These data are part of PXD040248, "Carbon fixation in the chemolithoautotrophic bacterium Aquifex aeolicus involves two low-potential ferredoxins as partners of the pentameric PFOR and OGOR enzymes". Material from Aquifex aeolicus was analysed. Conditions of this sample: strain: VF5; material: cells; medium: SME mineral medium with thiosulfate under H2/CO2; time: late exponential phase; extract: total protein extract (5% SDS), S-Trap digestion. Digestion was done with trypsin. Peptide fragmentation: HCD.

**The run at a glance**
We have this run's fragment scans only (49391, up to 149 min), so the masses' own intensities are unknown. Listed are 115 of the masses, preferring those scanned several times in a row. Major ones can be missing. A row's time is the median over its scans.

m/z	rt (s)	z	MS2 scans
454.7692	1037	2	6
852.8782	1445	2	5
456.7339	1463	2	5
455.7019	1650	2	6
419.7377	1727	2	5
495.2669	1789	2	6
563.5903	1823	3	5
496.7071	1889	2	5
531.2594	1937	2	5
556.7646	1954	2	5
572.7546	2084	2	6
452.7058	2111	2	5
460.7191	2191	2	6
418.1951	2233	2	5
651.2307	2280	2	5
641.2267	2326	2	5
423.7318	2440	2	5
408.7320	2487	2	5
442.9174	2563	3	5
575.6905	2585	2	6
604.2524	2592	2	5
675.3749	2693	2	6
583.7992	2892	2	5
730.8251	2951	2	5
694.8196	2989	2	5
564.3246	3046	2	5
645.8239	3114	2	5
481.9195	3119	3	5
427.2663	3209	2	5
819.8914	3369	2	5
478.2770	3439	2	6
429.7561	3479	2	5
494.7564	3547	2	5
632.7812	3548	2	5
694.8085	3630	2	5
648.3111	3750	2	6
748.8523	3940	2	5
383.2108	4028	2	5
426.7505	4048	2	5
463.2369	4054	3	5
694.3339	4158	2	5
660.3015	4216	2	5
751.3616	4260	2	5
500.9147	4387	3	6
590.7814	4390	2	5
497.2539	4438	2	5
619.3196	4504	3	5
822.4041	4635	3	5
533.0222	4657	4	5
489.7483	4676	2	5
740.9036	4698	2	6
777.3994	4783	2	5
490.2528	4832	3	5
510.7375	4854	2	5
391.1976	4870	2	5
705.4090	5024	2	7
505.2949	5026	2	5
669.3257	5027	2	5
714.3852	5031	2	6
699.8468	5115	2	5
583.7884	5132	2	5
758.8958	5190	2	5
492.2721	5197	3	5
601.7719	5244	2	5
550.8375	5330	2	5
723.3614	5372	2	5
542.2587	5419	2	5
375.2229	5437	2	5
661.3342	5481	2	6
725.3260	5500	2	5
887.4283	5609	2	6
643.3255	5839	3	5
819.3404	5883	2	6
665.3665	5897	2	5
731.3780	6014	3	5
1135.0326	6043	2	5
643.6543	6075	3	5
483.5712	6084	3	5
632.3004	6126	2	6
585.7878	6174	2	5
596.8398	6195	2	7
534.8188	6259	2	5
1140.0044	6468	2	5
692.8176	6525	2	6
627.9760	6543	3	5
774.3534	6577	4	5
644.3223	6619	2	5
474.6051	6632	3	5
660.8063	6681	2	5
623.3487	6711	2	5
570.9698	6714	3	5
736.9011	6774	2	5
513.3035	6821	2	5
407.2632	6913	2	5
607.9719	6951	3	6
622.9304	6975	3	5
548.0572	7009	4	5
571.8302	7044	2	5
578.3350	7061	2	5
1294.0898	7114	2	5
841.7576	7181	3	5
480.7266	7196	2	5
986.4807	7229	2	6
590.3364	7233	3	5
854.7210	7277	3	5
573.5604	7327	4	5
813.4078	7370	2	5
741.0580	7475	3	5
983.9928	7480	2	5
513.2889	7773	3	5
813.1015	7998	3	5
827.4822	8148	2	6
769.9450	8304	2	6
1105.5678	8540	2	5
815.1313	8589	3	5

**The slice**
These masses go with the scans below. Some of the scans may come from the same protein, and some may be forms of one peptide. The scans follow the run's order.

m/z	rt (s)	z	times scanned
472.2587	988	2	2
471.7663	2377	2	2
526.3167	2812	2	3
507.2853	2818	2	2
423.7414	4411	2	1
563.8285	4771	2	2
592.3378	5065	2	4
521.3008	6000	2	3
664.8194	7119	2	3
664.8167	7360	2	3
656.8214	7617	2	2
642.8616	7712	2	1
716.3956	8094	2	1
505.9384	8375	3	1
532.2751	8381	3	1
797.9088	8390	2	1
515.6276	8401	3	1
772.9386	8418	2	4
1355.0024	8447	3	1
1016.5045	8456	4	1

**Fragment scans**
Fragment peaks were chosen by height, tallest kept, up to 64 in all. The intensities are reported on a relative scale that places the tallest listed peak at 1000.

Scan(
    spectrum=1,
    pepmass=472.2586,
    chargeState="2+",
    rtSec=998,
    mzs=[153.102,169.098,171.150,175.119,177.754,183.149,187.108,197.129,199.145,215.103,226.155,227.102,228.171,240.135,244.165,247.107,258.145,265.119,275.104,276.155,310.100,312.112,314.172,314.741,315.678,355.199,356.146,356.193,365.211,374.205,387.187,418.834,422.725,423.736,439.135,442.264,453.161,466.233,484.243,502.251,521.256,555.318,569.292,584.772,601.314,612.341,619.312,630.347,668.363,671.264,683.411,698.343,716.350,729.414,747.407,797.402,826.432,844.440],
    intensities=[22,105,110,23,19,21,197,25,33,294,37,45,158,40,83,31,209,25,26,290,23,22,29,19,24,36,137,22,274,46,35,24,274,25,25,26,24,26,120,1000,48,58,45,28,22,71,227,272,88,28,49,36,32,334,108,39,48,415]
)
Interpreted peaks:
* 187.108 = a2
* 215.103 = b2
* 226.155 = int. KP
* 227.102 = int. PE
* 228.171 = int. VK
* 258.145 = y2-H2O
* 276.155 = y2
* 314.172 = b3
* 315.678 = y5(2+)
* 355.199 = int. KPE
* 356.146 = int. PEE
* 365.211 = y6(2+)
* 387.187 = y3-H2O
* 422.725 = y7(2+)
* 442.264 = b4
* 484.243 = y4-H2O
* 502.251 = y4
* 612.341 = y5-H2O
* 630.347 = y5
* 668.363 = b6
* 729.414 = y6
* 797.402 = b7
* 826.432 = y7-H2O
* 844.440 = y7
Putative peptide: VDVKPEEK (0.99)

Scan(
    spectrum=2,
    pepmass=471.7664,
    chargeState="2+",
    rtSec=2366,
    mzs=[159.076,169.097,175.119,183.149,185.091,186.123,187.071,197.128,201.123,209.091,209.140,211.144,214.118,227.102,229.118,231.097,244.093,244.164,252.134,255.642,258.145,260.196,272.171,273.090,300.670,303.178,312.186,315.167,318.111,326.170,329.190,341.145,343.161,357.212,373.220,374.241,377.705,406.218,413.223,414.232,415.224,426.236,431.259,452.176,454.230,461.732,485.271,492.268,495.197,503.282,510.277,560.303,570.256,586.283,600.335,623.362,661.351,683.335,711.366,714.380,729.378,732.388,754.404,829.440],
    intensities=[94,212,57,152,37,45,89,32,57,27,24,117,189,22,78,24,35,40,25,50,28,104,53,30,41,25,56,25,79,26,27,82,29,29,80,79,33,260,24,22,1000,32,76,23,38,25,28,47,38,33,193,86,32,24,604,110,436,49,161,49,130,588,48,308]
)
Interpreted peaks:
* 159.076 = int. EG-CO
* 169.097 = int. PA
* 183.149 = a2
* 187.071 = int. EG
* 211.144 = b2
* 231.097 = int. TE
* 260.196 = y2
* 357.212 = y3-NH3
* 374.241 = y3
* 406.218 = y8-H2O(2+)
* 414.232 = y4-NH3
* 415.224 = y8(2+)
* 431.259 = y4
* 560.303 = y5
* 661.351 = y6
* 683.335 = b7
* 714.380 = y7-H2O
* 732.388 = y7
* 829.440 = y8
Putative peptide: LPATEGNIK (0.99)

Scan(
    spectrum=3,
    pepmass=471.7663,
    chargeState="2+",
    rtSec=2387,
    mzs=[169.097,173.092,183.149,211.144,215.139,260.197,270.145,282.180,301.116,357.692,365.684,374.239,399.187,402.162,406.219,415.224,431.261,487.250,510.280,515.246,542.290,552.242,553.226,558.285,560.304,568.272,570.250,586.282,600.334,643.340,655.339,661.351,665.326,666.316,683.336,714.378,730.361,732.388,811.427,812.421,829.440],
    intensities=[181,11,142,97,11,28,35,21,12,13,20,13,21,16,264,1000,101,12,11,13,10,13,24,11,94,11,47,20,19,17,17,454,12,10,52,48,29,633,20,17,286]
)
The same precursor as scan 2 and at about the same time. Shared peaks include scan 2's y2, y3, y4, y5, y6, y7, y8 and y8(2+).
Interpreted peaks:
* 169.097 = int. PA
* 173.092 = int. AT
* 183.149 = a2
* 211.144 = b2
* 260.197 = y2
* 270.145 = int. PAT
* 282.180 = b3
* 301.116 = int. EGN
* 357.692 = y7-H2O(2+)
* 374.239 = y3
* 399.187 = int. PATE
* 402.162 = int. TEGN
* 406.219 = y8-H2O(2+)
* 415.224 = y8(2+)
* 431.261 = y4
* 542.290 = y5-H2O
* 560.304 = y5
* 570.250 = int. PATEGN
* 643.340 = y6-H2O
* 655.339 = a7
* 661.351 = y6
* 665.326 = b7-H2O
* 683.336 = b7
* 714.378 = y7-H2O
* 732.388 = y7
* 811.427 = y8-H2O
* 812.421 = y8-NH3
* 829.440 = y8
Putative peptide: LPATEGNIK (0.99)

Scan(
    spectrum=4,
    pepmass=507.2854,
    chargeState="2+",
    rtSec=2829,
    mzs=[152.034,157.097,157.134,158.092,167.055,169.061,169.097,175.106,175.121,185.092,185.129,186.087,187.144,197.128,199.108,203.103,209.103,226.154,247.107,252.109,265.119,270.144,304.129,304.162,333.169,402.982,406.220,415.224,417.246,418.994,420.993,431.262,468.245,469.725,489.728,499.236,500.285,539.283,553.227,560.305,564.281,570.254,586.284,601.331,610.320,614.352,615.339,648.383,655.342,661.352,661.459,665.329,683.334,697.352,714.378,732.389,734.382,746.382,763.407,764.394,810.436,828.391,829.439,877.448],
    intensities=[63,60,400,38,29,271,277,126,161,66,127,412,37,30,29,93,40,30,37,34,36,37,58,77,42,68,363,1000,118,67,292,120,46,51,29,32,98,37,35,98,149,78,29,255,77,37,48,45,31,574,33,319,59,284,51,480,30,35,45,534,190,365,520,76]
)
Against scan 2, this peptide measures about 71.04 Da heavier. Recurring here: that scan's y4, y5, y6, y7, y8 and y8(2+).
Interpreted peaks:
* 157.134 = a2
* 185.129 = b2
* 270.144 = int. PAT
* 406.220 = y8-H2O(2+)
* 415.224 = y8(2+)
* 431.262 = y4
* 560.305 = y5
* 570.254 = int. PATEGN
* 661.352 = y6
* 714.378 = y7-H2O
* 732.389 = y7
* 829.439 = y8
Putative peptide: ALPATEGNIK (0.99)

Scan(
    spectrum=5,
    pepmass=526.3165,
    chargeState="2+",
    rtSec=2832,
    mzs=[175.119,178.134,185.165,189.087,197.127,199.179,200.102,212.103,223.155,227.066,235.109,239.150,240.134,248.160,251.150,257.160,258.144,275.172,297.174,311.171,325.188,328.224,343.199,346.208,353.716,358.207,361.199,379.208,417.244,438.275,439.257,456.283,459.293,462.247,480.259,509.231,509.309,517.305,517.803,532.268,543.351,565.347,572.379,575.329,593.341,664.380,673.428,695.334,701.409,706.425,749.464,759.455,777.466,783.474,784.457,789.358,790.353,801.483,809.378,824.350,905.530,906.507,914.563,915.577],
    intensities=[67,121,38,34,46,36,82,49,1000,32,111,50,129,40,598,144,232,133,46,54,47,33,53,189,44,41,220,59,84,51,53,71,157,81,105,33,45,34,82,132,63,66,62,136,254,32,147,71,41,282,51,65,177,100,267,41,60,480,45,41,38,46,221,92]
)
Interpreted peaks:
* 200.102 = int. AQ
* 223.155 = a2
* 251.150 = b2
* 257.160 = y2-H2O
* 258.144 = y2-NH3
* 275.172 = y2
* 297.174 = b5(2+)
* 325.188 = int. IQT-H2O
* 328.224 = int. TIL
* 343.199 = int. IQT
* 346.208 = y3
* 353.716 = b6(2+)
* 361.199 = b3-H2O
* 379.208 = b3
* 456.283 = int. IQTI
* 459.293 = y4
* 462.247 = b4-H2O
* 480.259 = b4
* 517.305 = p-H2O(2+)
* 517.803 = p-NH3(2+)
* 565.347 = a5
* 572.379 = y5
* 575.329 = b5-H2O
* 593.341 = b5
* 673.428 = y6
* 706.425 = b6
* 749.464 = a7
* 759.455 = b7-H2O
* 777.466 = b7
* 783.474 = y7-H2O
* 784.457 = y7-NH3
* 801.483 = y7
* 905.530 = b8
* 914.563 = y8
Putative peptide: HIQTILAQK (0.99)

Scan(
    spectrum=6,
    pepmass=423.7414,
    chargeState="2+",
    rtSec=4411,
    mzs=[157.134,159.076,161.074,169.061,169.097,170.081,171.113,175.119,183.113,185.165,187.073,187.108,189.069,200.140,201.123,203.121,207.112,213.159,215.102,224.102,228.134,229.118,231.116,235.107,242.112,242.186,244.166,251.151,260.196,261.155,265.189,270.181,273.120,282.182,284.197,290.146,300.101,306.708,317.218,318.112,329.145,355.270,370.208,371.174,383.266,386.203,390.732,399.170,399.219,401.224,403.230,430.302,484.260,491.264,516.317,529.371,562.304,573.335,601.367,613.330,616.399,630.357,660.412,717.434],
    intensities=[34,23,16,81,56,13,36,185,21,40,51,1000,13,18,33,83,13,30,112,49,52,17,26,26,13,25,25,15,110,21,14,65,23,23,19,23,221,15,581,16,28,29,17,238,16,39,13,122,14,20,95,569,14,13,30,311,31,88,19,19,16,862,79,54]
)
Interpreted peaks:
* 159.076 = a2
* 169.061 = b2-H2O
* 187.073 = b2
* 242.186 = y2-H2O
* 260.196 = y2
* 265.189 = y5(2+)
* 270.181 = int. VIG
* 284.197 = int. IGI
* 300.101 = b3-H2O
* 317.218 = y3
* 318.112 = b3
* 383.266 = int. VIGI
* 399.170 = b4-H2O
* 401.224 = int. GMVI
* 430.302 = y4
* 529.371 = y5
* 660.412 = y6
* 717.434 = y7
Putative peptide: EGMVIGIK (0.99)

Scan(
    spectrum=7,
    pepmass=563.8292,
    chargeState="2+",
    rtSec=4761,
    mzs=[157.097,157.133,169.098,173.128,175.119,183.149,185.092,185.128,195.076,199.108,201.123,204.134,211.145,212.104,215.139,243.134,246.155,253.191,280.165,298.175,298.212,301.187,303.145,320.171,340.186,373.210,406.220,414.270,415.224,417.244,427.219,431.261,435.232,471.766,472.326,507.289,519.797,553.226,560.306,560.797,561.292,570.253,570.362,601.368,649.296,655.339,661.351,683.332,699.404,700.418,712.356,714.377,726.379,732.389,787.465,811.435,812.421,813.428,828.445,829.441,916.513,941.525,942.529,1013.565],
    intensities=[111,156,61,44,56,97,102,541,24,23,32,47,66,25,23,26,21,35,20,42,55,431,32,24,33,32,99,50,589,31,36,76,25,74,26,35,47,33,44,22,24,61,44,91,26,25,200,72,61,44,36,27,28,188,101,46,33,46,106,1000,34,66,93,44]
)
Relative to scan 4, the neutral mass is about 113.09 Da heavier. Recurring here: scan 4's y4, y5, y6, y7, y8 and y8(2+). Moved by the same mass: that scan's b2 to 298.212 (b3 here).
Interpreted peaks:
* 157.133 = a2
* 169.098 = int. PA
* 183.149 = int. LP-CO
* 185.128 = b2
* 211.145 = int. LP
* 298.212 = b3
* 406.220 = y8-H2O(2+)
* 415.224 = y8(2+)
* 431.261 = y4
* 471.766 = y9(2+)
* 507.289 = y10(2+)
* 560.306 = y5
* 570.253 = int. PATEGN
* 661.351 = y6
* 714.377 = y7-H2O
* 732.389 = y7
* 811.435 = y8-H2O
* 812.421 = y8-NH3
* 829.441 = y8
* 942.529 = y9
* 1013.565 = y10
Putative peptide: LALPATEGNIK (0.99)

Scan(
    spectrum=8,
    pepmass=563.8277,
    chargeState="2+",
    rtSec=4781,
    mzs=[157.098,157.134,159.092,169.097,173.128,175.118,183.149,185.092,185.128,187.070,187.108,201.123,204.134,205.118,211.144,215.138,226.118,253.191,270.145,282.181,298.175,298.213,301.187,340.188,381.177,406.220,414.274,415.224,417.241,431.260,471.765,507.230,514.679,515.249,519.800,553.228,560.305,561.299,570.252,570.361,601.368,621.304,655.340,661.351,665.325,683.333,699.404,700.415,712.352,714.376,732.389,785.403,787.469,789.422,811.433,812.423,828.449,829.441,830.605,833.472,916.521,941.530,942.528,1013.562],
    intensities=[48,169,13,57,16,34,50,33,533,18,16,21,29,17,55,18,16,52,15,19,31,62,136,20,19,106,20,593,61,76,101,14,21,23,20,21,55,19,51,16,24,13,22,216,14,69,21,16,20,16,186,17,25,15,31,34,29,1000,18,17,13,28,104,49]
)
Same precursor as scan 7 and at about the same time. The peaks in common include scan 7's y5, y6, y7, y8, y8(2+), y9, y9(2+) and y10.
Interpreted peaks:
* 157.134 = a2
* 169.097 = int. PA
* 183.149 = int. LP-CO
* 185.128 = b2
* 187.070 = int. EG
* 211.144 = int. LP
* 270.145 = int. PAT
* 282.181 = int. ALP
* 298.213 = b3
* 406.220 = y8-H2O(2+)
* 415.224 = y8(2+)
* 431.260 = y4
* 471.765 = y9(2+)
* 560.305 = y5
* 570.252 = int. PATEGN
* 661.351 = y6
* 714.376 = y7-H2O
* 732.389 = y7
* 811.433 = y8-H2O
* 829.441 = y8
* 942.528 = y9
* 1013.562 = y10
Putative peptide: LALPATEGNIK (0.99)

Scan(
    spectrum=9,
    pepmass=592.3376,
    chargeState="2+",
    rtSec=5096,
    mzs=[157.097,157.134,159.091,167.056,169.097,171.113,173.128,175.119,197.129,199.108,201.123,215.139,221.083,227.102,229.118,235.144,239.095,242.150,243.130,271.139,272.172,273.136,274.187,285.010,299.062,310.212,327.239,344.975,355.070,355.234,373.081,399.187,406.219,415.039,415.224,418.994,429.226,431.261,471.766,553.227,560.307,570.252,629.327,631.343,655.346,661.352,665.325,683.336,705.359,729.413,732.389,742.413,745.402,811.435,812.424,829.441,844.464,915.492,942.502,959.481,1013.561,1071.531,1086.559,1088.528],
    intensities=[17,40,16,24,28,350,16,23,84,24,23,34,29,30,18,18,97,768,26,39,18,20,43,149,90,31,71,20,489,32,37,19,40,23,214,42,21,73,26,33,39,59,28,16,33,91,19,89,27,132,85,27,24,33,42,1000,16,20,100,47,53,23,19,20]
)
Relative to scan 7, the neutral mass is about 57.02 Da heavier. Shared peaks include that scan's y4, y5, y6, y7, y8, y8(2+), y9(2+) and y10. Moved by the same mass: that scan's b2 to 242.150 (b3 here), b3 to 355.234 (b4 here).
Interpreted peaks:
* 169.097 = int. PA
* 171.113 = b2
* 242.150 = b3
* 327.239 = a4
* 355.234 = b4
* 399.187 = int. PATE
* 406.219 = y8-H2O(2+)
* 415.224 = y8(2+)
* 431.261 = y4
* 471.766 = y9(2+)
* 560.307 = y5
* 570.252 = int. PATEGN
* 661.352 = y6
* 732.389 = y7
* 811.435 = y8-H2O
* 829.441 = y8
* 1013.561 = y10
Putative peptide: GLALPATEGNIK (0.99)

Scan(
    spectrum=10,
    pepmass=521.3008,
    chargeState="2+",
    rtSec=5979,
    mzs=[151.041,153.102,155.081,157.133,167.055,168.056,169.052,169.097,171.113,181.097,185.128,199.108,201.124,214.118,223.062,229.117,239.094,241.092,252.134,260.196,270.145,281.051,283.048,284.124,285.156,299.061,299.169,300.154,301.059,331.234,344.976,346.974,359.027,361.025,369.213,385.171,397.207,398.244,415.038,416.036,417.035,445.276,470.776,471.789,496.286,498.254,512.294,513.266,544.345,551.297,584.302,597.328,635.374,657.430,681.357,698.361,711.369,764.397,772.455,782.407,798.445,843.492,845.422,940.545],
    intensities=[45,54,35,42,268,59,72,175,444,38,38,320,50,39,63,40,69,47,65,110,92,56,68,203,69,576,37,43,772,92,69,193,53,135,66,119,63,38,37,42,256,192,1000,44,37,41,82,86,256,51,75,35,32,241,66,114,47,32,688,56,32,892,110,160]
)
Interpreted peaks:
* 157.133 = int. AL-CO
* 169.097 = int. PA
* 171.113 = a2
* 181.097 = b2-H2O
* 185.128 = int. AL
* 199.108 = b2
* 201.124 = int. DI-CO
* 214.118 = int. VN
* 229.117 = int. DI
* 252.134 = b3-H2O
* 260.196 = y2
* 270.145 = b3
* 284.124 = int. PAD
* 285.156 = int. VNA
* 299.169 = int. NAL
* 300.154 = int. ADI
* 331.234 = y3
* 385.171 = b4
* 397.207 = int. PADI
* 445.276 = y4
* 470.776 = y9(2+)
* 498.254 = b5
* 512.294 = p-H2O(2+)
* 544.345 = y5
* 597.328 = b6
* 657.430 = y6
* 711.369 = b7
* 764.397 = b8-H2O
* 772.455 = y7
* 782.407 = b8
* 843.492 = y8
* 940.545 = y9
Putative peptide: TPADIVNALK (0.99)

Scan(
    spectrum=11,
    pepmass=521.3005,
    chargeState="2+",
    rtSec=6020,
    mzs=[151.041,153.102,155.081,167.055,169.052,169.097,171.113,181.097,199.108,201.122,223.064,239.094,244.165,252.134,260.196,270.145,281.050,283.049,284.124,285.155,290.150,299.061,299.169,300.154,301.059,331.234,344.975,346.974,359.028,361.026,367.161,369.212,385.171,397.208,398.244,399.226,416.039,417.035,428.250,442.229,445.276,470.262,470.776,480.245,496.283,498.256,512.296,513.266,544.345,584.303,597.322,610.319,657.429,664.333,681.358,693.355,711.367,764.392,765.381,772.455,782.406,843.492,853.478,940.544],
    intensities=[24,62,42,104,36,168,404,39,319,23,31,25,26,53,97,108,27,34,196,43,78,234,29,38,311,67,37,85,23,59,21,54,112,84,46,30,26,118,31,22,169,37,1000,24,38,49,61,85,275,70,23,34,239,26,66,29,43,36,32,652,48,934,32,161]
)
The same precursor as scan 10. Recurring here: that scan's y3, y4, y5, y6, y7, y8, y9 and y9(2+).
Interpreted peaks:
* 169.097 = int. PA
* 171.113 = a2
* 181.097 = b2-H2O
* 199.108 = b2
* 252.134 = b3-H2O
* 260.196 = y2
* 270.145 = b3
* 284.124 = int. PAD
* 285.155 = int. VNA
* 299.169 = int. NAL
* 300.154 = int. ADI
* 331.234 = y3
* 367.161 = b4-H2O
* 385.171 = b4
* 397.208 = int. PADI
* 399.226 = int. ADIV
* 428.250 = y4-NH3
* 442.229 = int. DIVN
* 445.276 = y4
* 470.262 = a5
* 470.776 = y9(2+)
* 480.245 = b5-H2O
* 498.256 = b5
* 512.296 = p-H2O(2+)
* 544.345 = y5
* 597.322 = b6
* 610.319 = int. PADIVN
* 657.429 = y6
* 693.355 = b7-H2O
* 711.367 = b7
* 764.392 = b8-H2O
* 765.381 = b8-NH3
* 772.455 = y7
* 782.406 = b8
* 843.492 = y8
* 940.544 = y9
Putative peptide: TPADIVNALK (0.99)

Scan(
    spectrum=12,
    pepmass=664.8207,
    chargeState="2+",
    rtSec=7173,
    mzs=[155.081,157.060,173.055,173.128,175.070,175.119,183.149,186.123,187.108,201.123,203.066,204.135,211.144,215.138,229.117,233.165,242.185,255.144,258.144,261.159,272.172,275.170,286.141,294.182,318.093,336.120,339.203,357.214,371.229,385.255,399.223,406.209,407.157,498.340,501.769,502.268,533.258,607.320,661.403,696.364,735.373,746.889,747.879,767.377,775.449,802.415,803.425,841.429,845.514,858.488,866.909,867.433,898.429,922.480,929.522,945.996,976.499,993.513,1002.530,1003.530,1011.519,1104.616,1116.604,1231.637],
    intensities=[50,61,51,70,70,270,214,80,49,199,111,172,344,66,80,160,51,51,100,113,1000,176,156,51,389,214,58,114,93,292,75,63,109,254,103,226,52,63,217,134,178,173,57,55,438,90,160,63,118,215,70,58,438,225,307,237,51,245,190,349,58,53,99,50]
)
Interpreted peaks:
* 173.055 = b2
* 175.119 = y1
* 255.144 = y2-NH3
* 272.172 = y2
* 336.120 = b3
* 385.255 = y3
* 407.157 = b4
* 498.340 = y4
* 661.403 = y5
* 775.449 = y6
* 858.488 = y7-CH4SO
* 922.480 = y7
* 929.522 = y8-CH4SO
* 976.499 = y8-NH3
* 993.513 = y8
Putative peptide: DGYAM[Oxidation]NYLIPR (0.99)

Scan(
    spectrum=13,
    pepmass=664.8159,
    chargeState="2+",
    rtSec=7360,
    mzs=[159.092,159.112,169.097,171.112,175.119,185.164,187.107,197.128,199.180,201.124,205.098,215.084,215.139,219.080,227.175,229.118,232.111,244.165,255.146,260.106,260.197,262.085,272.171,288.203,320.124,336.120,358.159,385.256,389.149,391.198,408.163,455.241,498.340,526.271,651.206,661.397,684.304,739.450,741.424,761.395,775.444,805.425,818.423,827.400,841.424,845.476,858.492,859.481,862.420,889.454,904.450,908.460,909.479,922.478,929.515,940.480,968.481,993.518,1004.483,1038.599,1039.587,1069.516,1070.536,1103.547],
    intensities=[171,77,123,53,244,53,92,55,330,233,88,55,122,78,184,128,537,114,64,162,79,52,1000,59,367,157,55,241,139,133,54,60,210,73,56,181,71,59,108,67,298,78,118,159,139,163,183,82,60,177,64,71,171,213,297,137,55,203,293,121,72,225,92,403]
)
Same precursor as scan 12, but 3 min later. Shared peaks include scan 12's y1, y2, y3, y4, y5, y6, y7 and y8.
Interpreted peaks:
* 175.119 = y1
* 255.146 = y2-NH3
* 272.171 = y2
* 336.120 = b3
* 385.256 = y3
* 389.149 = b4-H2O
* 391.198 = int. NYL
* 498.340 = y4
* 651.206 = b6-NH3
* 661.397 = y5
* 775.444 = y6
* 922.478 = y7
* 929.515 = y8-CH4SO
* 993.518 = y8
Putative peptide: DGYAM[Oxidation]NYLIPR (0.99)

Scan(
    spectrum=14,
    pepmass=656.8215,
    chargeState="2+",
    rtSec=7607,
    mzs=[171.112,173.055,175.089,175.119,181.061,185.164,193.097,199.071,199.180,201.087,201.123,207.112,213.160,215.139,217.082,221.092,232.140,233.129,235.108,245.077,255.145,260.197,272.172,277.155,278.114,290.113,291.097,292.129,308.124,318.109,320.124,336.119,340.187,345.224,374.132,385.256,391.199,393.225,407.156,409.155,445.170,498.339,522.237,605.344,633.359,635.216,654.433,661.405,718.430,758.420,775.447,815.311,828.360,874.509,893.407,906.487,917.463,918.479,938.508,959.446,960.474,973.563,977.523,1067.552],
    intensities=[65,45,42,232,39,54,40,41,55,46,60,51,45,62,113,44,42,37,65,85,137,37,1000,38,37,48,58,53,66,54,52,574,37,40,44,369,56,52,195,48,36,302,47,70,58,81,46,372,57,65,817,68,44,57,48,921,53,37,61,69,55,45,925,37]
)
Against scan 13, this peptide measures about 15.99 Da lighter. Recurring here: that scan's b3, y1, y2, y3, y4, y5 and y6. Shifted by that mass: scan 13's y7 to 906.487, y8 to 977.523.
Interpreted peaks:
* 173.055 = b2
* 175.119 = y1
* 193.097 = int. GY-CO
* 207.112 = int. YA-CO
* 221.092 = int. GY
* 235.108 = int. YA
* 255.145 = y2-NH3
* 272.172 = y2
* 277.155 = int. YL
* 278.114 = int. NY
* 292.129 = int. GYA
* 308.124 = a3
* 318.109 = b3-H2O
* 336.119 = b3
* 385.256 = y3
* 391.199 = int. NYL
* 407.156 = b4
* 409.155 = int. MNY
* 498.339 = y4
* 522.237 = int. MNYL
* 635.216 = b6-NH3
* 661.405 = y5
* 758.420 = y6-NH3
* 775.447 = y6
* 815.311 = b7
* 906.487 = y7
* 977.523 = y8
Putative peptide: DGYAMNYLIPR (0.99)

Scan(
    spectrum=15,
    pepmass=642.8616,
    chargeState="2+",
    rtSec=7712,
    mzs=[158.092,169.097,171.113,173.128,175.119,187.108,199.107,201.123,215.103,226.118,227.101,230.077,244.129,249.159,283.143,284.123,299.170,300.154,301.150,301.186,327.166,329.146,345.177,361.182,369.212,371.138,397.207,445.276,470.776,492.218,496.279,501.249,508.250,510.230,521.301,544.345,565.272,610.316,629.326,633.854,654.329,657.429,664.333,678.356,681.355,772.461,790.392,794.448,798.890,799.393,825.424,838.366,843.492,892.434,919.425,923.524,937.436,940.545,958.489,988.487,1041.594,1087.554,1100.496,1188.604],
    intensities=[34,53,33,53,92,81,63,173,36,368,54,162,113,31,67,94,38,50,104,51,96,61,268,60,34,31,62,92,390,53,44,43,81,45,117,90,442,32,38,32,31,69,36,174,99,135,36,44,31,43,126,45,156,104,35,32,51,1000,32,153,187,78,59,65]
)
Relative to scan 10, this peptide measures about 243.12 Da heavier. Recurring here: scan 10's y4, y5, y6, y7, y8, y9 and y9(2+).
Interpreted peaks:
* 169.097 = int. PA
* 171.113 = int. TP-CO
* 173.128 = int. VT-CO
* 187.108 = int. SV
* 199.107 = int. TP
* 201.123 = int. VT
* 226.118 = b3-H2O
* 244.129 = b3
* 284.123 = int. PAD
* 299.170 = int. NAL
* 300.154 = int. ADI
* 327.166 = b4-H2O
* 345.177 = b4
* 369.212 = int. VTPA
* 397.207 = int. PADI
* 445.276 = y4
* 470.776 = y9(2+)
* 496.279 = int. PADIV
* 521.301 = y10(2+)
* 544.345 = y5
* 610.316 = int. PADIVN
* 633.854 = p-H2O(2+)
* 657.429 = y6
* 772.461 = y7
* 843.492 = y8
* 923.524 = y9-NH3
* 940.545 = y9
* 1041.594 = y10
Putative peptide: GSVTPADIVNALK (0.99)

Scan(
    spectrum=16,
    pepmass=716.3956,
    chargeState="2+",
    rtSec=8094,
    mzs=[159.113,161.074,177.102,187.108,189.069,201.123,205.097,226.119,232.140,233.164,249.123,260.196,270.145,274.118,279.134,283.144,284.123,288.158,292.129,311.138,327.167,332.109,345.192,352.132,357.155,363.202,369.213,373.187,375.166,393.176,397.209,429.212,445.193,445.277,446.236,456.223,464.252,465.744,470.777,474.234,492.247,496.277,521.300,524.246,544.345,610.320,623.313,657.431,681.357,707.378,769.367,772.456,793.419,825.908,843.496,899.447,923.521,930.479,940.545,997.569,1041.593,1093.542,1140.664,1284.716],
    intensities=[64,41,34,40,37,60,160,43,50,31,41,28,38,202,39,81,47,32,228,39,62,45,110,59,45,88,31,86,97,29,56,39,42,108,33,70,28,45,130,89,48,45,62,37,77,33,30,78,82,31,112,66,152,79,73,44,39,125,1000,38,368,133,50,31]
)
Against scan 15, the neutral mass is about 147.07 Da heavier. The peaks in common include scan 15's y5, y6, y7, y8, y9, y9(2+), y10 and y10(2+). Moved by the same mass: that scan's b4 to 492.247 (b5 here).
Interpreted peaks:
* 159.113 = int. SV-CO
* 177.102 = a2
* 187.108 = int. SV
* 201.123 = int. VT
* 205.097 = b2
* 260.196 = y2
* 270.145 = int. TPA
* 274.118 = b3-H2O
* 284.123 = int. PAD
* 292.129 = b3
* 369.213 = int. VTPA
* 373.187 = b4-H2O
* 397.209 = int. PADI
* 445.277 = y4
* 464.252 = a5
* 470.777 = y9(2+)
* 474.234 = b5-H2O
* 492.247 = b5
* 496.277 = int. PADIV
* 521.300 = y10(2+)
* 544.345 = y5
* 610.320 = int. PADIVN
* 657.431 = y6
* 772.456 = y7
* 843.496 = y8
* 923.521 = y9-NH3
* 940.545 = y9
* 1041.593 = y10
* 1140.664 = y11
* 1284.716 = y13
Putative peptide: FGSVTPADIVNALK (0.99)

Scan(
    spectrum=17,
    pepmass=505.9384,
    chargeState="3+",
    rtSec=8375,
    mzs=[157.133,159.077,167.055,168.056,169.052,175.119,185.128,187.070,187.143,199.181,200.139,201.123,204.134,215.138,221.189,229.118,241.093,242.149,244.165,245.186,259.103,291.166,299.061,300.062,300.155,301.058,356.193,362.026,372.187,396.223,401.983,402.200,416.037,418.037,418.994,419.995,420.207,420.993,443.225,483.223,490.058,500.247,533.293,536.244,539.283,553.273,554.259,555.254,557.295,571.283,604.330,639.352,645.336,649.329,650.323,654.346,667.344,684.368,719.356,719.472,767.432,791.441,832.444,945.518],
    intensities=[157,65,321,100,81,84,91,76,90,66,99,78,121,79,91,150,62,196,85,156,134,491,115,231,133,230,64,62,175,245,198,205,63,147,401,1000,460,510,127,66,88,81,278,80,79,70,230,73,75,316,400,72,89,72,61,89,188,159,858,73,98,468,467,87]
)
Interpreted peaks:
* 157.133 = int. AI-CO
* 159.077 = int. DA-CO
* 185.128 = int. AI
* 187.070 = int. DA
* 201.123 = int. ID-CO
* 204.134 = y2
* 229.118 = int. ID
* 241.093 = b3-H2O
* 242.149 = int. LQ
* 259.103 = b3
* 291.166 = y3
* 300.155 = int. IDA
* 356.193 = int. NLQ
* 372.187 = b4
* 402.200 = y4-H2O
* 420.207 = y4
* 443.225 = int. SNLQ
* 483.223 = b5-NH3
* 500.247 = b5
* 533.293 = y5
* 553.273 = b6-H2O
* 554.259 = b6-NH3
* 571.283 = b6
* 604.330 = y6
* 667.344 = b7-NH3
* 684.368 = b7
* 719.356 = y7
* 832.444 = y8
* 945.518 = y9
Putative peptide: GSNLQAIIDAIESGK (0.99)

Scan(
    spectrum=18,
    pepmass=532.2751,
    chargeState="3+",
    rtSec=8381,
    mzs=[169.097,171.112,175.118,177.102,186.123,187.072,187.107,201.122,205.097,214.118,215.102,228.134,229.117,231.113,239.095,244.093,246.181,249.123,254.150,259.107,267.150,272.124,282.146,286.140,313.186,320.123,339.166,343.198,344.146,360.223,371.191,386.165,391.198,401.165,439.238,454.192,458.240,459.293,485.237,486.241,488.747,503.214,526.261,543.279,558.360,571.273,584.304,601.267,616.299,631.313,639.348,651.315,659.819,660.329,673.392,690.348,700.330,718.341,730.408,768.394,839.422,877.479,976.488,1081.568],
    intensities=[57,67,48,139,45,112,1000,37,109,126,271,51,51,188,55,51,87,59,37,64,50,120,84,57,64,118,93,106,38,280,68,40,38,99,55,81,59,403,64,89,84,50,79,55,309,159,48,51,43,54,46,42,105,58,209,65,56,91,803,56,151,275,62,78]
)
Interpreted peaks:
* 171.112 = int. GL
* 177.102 = int. GF-CO
* 186.123 = int. VN-CO
* 187.072 = int. EG
* 187.107 = a2
* 201.122 = int. VE-CO
* 205.097 = int. GF
* 214.118 = int. VN
* 215.102 = b2
* 228.134 = int. GLG
* 229.117 = int. VE
* 246.181 = y2
* 272.124 = int. GDV
* 286.140 = int. VEG
* 313.186 = int. VVN
* 320.123 = int. FGD
* 343.198 = y3-NH3
* 344.146 = b3
* 360.223 = y3
* 371.191 = int. GDVV
* 401.165 = b4
* 439.238 = y8(2+)
* 459.293 = y4
* 543.279 = a6
* 558.360 = y5
* 571.273 = b6
* 673.392 = y6
* 690.348 = a7
* 700.330 = b7-H2O
* 718.341 = b7
* 730.408 = y7
* 877.479 = y8
* 1081.568 = y10
Putative peptide: DVEGLGFFGDVVNVK (0.99)

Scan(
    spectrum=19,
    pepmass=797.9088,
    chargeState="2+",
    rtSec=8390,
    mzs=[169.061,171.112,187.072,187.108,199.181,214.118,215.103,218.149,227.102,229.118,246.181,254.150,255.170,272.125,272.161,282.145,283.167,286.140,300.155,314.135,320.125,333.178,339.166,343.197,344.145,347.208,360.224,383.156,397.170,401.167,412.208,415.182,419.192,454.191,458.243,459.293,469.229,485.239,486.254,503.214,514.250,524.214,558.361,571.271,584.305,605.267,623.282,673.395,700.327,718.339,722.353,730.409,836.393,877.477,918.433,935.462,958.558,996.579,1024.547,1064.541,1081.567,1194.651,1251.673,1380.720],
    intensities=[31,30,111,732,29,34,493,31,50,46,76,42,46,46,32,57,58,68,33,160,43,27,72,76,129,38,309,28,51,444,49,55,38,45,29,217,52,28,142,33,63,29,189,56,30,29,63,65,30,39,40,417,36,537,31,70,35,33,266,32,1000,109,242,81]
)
Same neutral mass as scan 18, in a different charge state and at about the same time. Recurring here: scan 18's b7, y2, y3, y4, y5, y7, y8 and y10.
Interpreted peaks:
* 169.061 = int. EG-H2O
* 171.112 = int. GL
* 187.072 = int. EG
* 187.108 = a2
* 214.118 = int. VN
* 215.103 = b2
* 229.118 = int. VE
* 246.181 = y2
* 272.125 = int. GDV
* 282.145 = int. EGL-H2O
* 286.140 = int. VEG
* 300.155 = int. EGL
* 320.125 = int. FGD
* 343.197 = y3-NH3
* 344.145 = b3
* 360.224 = y3
* 383.156 = b4-H2O
* 401.167 = b4
* 419.192 = int. FGDV
* 459.293 = y4
* 486.254 = a5
* 514.250 = b5
* 558.361 = y5
* 571.271 = b6
* 700.327 = b7-H2O
* 718.339 = b7
* 730.409 = y7
* 877.477 = y8
* 1024.547 = y9
* 1064.541 = y10-NH3
* 1081.567 = y10
* 1194.651 = y11
* 1251.673 = y12
* 1380.720 = y13
Putative peptide: DVEGLGFFGDVVNVK (0.99)

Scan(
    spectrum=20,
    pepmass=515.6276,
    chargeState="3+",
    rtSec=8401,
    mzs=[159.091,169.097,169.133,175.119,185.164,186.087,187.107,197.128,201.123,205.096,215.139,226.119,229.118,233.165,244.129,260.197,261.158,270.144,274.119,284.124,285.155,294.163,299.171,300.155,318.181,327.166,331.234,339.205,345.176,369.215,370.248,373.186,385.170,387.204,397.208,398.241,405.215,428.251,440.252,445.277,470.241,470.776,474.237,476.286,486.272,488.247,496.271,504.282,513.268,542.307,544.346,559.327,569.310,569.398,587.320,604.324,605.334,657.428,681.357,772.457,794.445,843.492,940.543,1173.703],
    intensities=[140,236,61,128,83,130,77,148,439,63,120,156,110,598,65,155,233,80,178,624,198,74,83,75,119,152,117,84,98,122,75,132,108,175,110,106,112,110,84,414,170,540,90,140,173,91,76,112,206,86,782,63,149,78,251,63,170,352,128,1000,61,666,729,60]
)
Relative to scan 16, the neutral mass is about 113.08 Da heavier. The peaks in common include that scan's y2, y4, y5, y6, y7, y8, y9 and y9(2+). Shifted by that mass: scan 16's b2 to 318.181 (b3 here), b3 to 405.215 (b4 here), b5 to 605.334 (b6 here).
Interpreted peaks:
* 169.097 = int. PA
* 186.087 = int. NA
* 187.107 = int. SV
* 201.123 = int. VT
* 205.096 = int. FG
* 226.119 = int. GSV-H2O
* 229.118 = int. DI
* 233.165 = a2
* 244.129 = int. GSV
* 260.197 = y2
* 261.158 = b2
* 270.144 = int. TPA
* 284.124 = int. PAD
* 285.155 = int. VNA
* 299.171 = int. NAL
* 300.155 = int. ADI
* 318.181 = b3
* 331.234 = y3
* 345.176 = int. GSVT
* 369.215 = int. VTPA
* 385.170 = int. TPAD
* 387.204 = b4-H2O
* 397.208 = int. PADI
* 398.241 = int. IVNA
* 405.215 = b4
* 428.251 = y4-NH3
* 445.277 = y4
* 470.776 = y9(2+)
* 476.286 = a5
* 486.272 = b5-H2O
* 504.282 = b5
* 544.346 = y5
* 587.320 = b6-H2O
* 605.334 = b6
* 657.428 = y6
* 772.457 = y7
* 843.492 = y8
* 940.543 = y9
Putative peptide: LFGSVTPADIVNALK (0.99)

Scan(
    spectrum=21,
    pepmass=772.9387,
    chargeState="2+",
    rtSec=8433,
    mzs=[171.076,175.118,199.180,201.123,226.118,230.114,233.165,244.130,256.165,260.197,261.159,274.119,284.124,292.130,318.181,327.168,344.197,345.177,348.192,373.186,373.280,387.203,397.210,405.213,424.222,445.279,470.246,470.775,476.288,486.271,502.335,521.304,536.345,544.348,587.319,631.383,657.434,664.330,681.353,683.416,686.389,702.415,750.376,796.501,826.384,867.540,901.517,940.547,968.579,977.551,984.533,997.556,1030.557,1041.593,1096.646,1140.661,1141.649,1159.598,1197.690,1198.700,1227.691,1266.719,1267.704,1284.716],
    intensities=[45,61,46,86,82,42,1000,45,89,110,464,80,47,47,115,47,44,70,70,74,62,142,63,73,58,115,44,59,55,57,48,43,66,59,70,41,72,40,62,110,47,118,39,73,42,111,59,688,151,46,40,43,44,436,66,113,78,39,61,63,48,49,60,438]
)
The same neutral mass as scan 20, at another charge. The peaks in common include scan 20's b3, b4, y2, y4, y5, y6, y9 and y9(2+).
Interpreted peaks:
* 201.123 = int. VT
* 226.118 = int. GSV-H2O
* 233.165 = a2
* 244.130 = int. GSV
* 260.197 = y2
* 261.159 = b2
* 274.119 = int. FGS-H2O
* 284.124 = int. PAD
* 292.130 = int. FGS
* 318.181 = b3
* 345.177 = int. GSVT
* 387.203 = b4-H2O
* 397.210 = int. PADI
* 405.213 = b4
* 445.279 = y4
* 470.775 = y9(2+)
* 486.271 = b5-H2O
* 521.304 = y10(2+)
* 544.348 = y5
* 587.319 = b6-H2O
* 657.434 = y6
* 940.547 = y9
* 1041.593 = y10
* 1140.661 = y11
* 1227.691 = y12
* 1284.716 = y13
Putative peptide: LFGSVTPADIVNALK (0.99)

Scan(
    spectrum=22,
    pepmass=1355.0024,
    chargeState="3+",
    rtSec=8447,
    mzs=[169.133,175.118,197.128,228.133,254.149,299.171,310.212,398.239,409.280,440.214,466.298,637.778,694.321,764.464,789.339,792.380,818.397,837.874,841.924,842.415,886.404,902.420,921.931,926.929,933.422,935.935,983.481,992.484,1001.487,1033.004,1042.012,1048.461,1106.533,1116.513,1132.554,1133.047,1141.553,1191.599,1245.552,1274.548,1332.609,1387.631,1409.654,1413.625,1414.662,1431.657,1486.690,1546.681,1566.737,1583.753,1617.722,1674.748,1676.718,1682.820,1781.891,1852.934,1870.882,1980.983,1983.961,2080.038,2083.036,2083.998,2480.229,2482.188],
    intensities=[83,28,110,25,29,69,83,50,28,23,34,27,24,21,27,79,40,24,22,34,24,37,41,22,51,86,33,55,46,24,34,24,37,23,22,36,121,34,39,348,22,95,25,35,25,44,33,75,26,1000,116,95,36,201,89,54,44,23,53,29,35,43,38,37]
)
Interpreted peaks:
* 169.133 = int. PV-CO
* 175.118 = y1
* 197.128 = int. PV
* 228.133 = int. VQ
* 254.149 = int. GPV
* 299.171 = int. VQA
* 310.212 = int. PVI
* 398.239 = int. VQAV
* 409.280 = int. PVIV
* 637.778 = y11(2+)
* 694.321 = y12(2+)
* 789.339 = b7
* 792.380 = y14(2+)
* 818.397 = y7
* 837.874 = b16(2+)
* 841.924 = y15(2+)
* 886.404 = b17(2+)
* 902.420 = b8
* 926.929 = b18-H2O(2+)
* 933.422 = y8
* 935.935 = b18(2+)
* 983.481 = b9-H2O
* 992.484 = b19(2+)
* 1001.487 = b9
* 1033.004 = b20-H2O(2+)
* 1042.012 = b20(2+)
* 1048.461 = y9
* 1116.513 = b10
* 1132.554 = b22-H2O(2+)
* 1133.047 = b22-NH3(2+)
* 1141.553 = b22(2+)
* 1245.552 = b11
* 1274.548 = y11
* 1332.609 = b12
* 1387.631 = y12
* 1413.625 = b13-H2O
* 1431.657 = b13
* 1486.690 = y13
* 1546.681 = b14
* 1566.737 = y14-NH3
* 1583.753 = y14
* 1617.722 = b15
* 1674.748 = b16
* 1682.820 = y15
* 1781.891 = y16
* 1852.934 = y17
* 1870.882 = b18
* 1980.983 = y18
* 1983.961 = b19
* 2080.038 = y19
* 2083.036 = b20
* 2480.229 = b24
Putative peptide: FSGC[Carbamidomethyl]TVHIVDESVDAGPVIVQAVVPVLPEDDENTLADR (0.99)

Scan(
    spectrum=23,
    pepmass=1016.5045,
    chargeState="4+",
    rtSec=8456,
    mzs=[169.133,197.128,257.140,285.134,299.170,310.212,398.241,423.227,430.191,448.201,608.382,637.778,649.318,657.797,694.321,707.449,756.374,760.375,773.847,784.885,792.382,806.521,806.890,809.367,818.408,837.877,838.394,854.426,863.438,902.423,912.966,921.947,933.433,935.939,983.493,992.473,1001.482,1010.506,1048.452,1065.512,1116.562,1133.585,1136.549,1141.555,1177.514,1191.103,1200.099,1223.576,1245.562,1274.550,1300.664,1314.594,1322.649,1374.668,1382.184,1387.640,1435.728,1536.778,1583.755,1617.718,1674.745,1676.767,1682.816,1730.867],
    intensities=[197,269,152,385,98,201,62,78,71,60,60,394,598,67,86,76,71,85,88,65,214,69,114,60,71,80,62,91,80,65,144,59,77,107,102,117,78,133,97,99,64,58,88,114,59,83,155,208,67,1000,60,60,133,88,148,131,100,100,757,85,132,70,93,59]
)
The same neutral mass as scan 22, at another charge and at about the same time. Shared peaks include scan 22's y9, y11, y11(2+), y12, y12(2+), y14, y14(2+) and y15.
Interpreted peaks:
* 169.133 = int. PV-CO
* 197.128 = int. PV
* 299.170 = int. VQA
* 310.212 = int. PVI
* 398.241 = int. VQAV
* 637.778 = y11(2+)
* 657.797 = b12-H2O(2+)
* 694.321 = y12(2+)
* 773.847 = b14(2+)
* 792.382 = y14(2+)
* 809.367 = b15(2+)
* 818.408 = y7
* 837.877 = b16(2+)
* 902.423 = b8
* 933.433 = y8
* 935.939 = b18(2+)
* 983.493 = b9-H2O
* 992.473 = b19(2+)
* 1001.482 = b9
* 1048.452 = y9
* 1141.555 = b22(2+)
* 1177.514 = y10
* 1191.103 = b23(2+)
* 1245.562 = b11
* 1274.550 = y11
* 1314.594 = b12-H2O
* 1387.640 = y12
* 1583.755 = y14
* 1617.718 = b15
* 1674.745 = b16
* 1682.816 = y15
Putative peptide: FSGC[Carbamidomethyl]TVHIVDESVDAGPVIVQAVVPVLPEDDENTLADR (0.90)
Probably co-isolated: HFYAQIIDDTIGHTLVSASTLDPEFEK (3+), giving b2 285.134, y3 423.227, b3 448.201, y5 649.318, b6 760.375, y9 1065.512, y10 1136.549, y11 1223.576, y12 1322.649, b12 1374.668, y13 1435.728, y14 1536.778, y16 1730.867

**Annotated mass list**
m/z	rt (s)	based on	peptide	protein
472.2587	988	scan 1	VDVKPEEK	rplI
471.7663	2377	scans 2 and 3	LPATEGNIK	rplI
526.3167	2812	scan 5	HIQTILAQK	rplI
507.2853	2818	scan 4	ALPATEGNIK	rplI
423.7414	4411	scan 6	EGMVIGIK	rplI
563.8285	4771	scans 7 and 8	LALPATEGNIK	rplI
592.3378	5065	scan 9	GLALPATEGNIK	rplI
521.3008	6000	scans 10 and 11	TPADIVNALK	rplI
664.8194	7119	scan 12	DGYAM[Oxidation]NYLIPR	rplI
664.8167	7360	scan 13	DGYAM[Oxidation]NYLIPR	rplI
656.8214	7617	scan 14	DGYAMNYLIPR	rplI
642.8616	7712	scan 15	GSVTPADIVNALK	rplI
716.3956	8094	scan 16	FGSVTPADIVNALK	rplI
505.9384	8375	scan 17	GSNLQAIIDAIESGK	purN
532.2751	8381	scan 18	DVEGLGFFGDVVNVK	rplI
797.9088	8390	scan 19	DVEGLGFFGDVVNVK	rplI
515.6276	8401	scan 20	LFGSVTPADIVNALK	rplI
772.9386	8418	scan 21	LFGSVTPADIVNALK	rplI
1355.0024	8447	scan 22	FSGC[Carbamidomethyl]TVHIVDESVDAGPVIVQAVVPVLPEDDENTLADR	purN
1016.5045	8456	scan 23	FSGC[Carbamidomethyl]TVHIVDESVDAGPVIVQAVVPVLPEDDENTLADR	purN

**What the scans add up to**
- Scans 1, 2, 3, 4, 5, 6, 7, 8, 9, 10, 11, 12, 13, 14, 15, 16, 18, 19, 20 and 21: 13 peptides of Large ribosomal subunit protein bL9 (rplI, O67830). These scans cover residues 8-54, 73-80, 89-103 and 142-149 of its 149 residues.
- Scans 17, 22 and 23: 2 peptides of Phosphoribosylglycinamide formyltransferase (purN, O67023). These scans cover residues 12-26 and 132-169 of its 216 residues.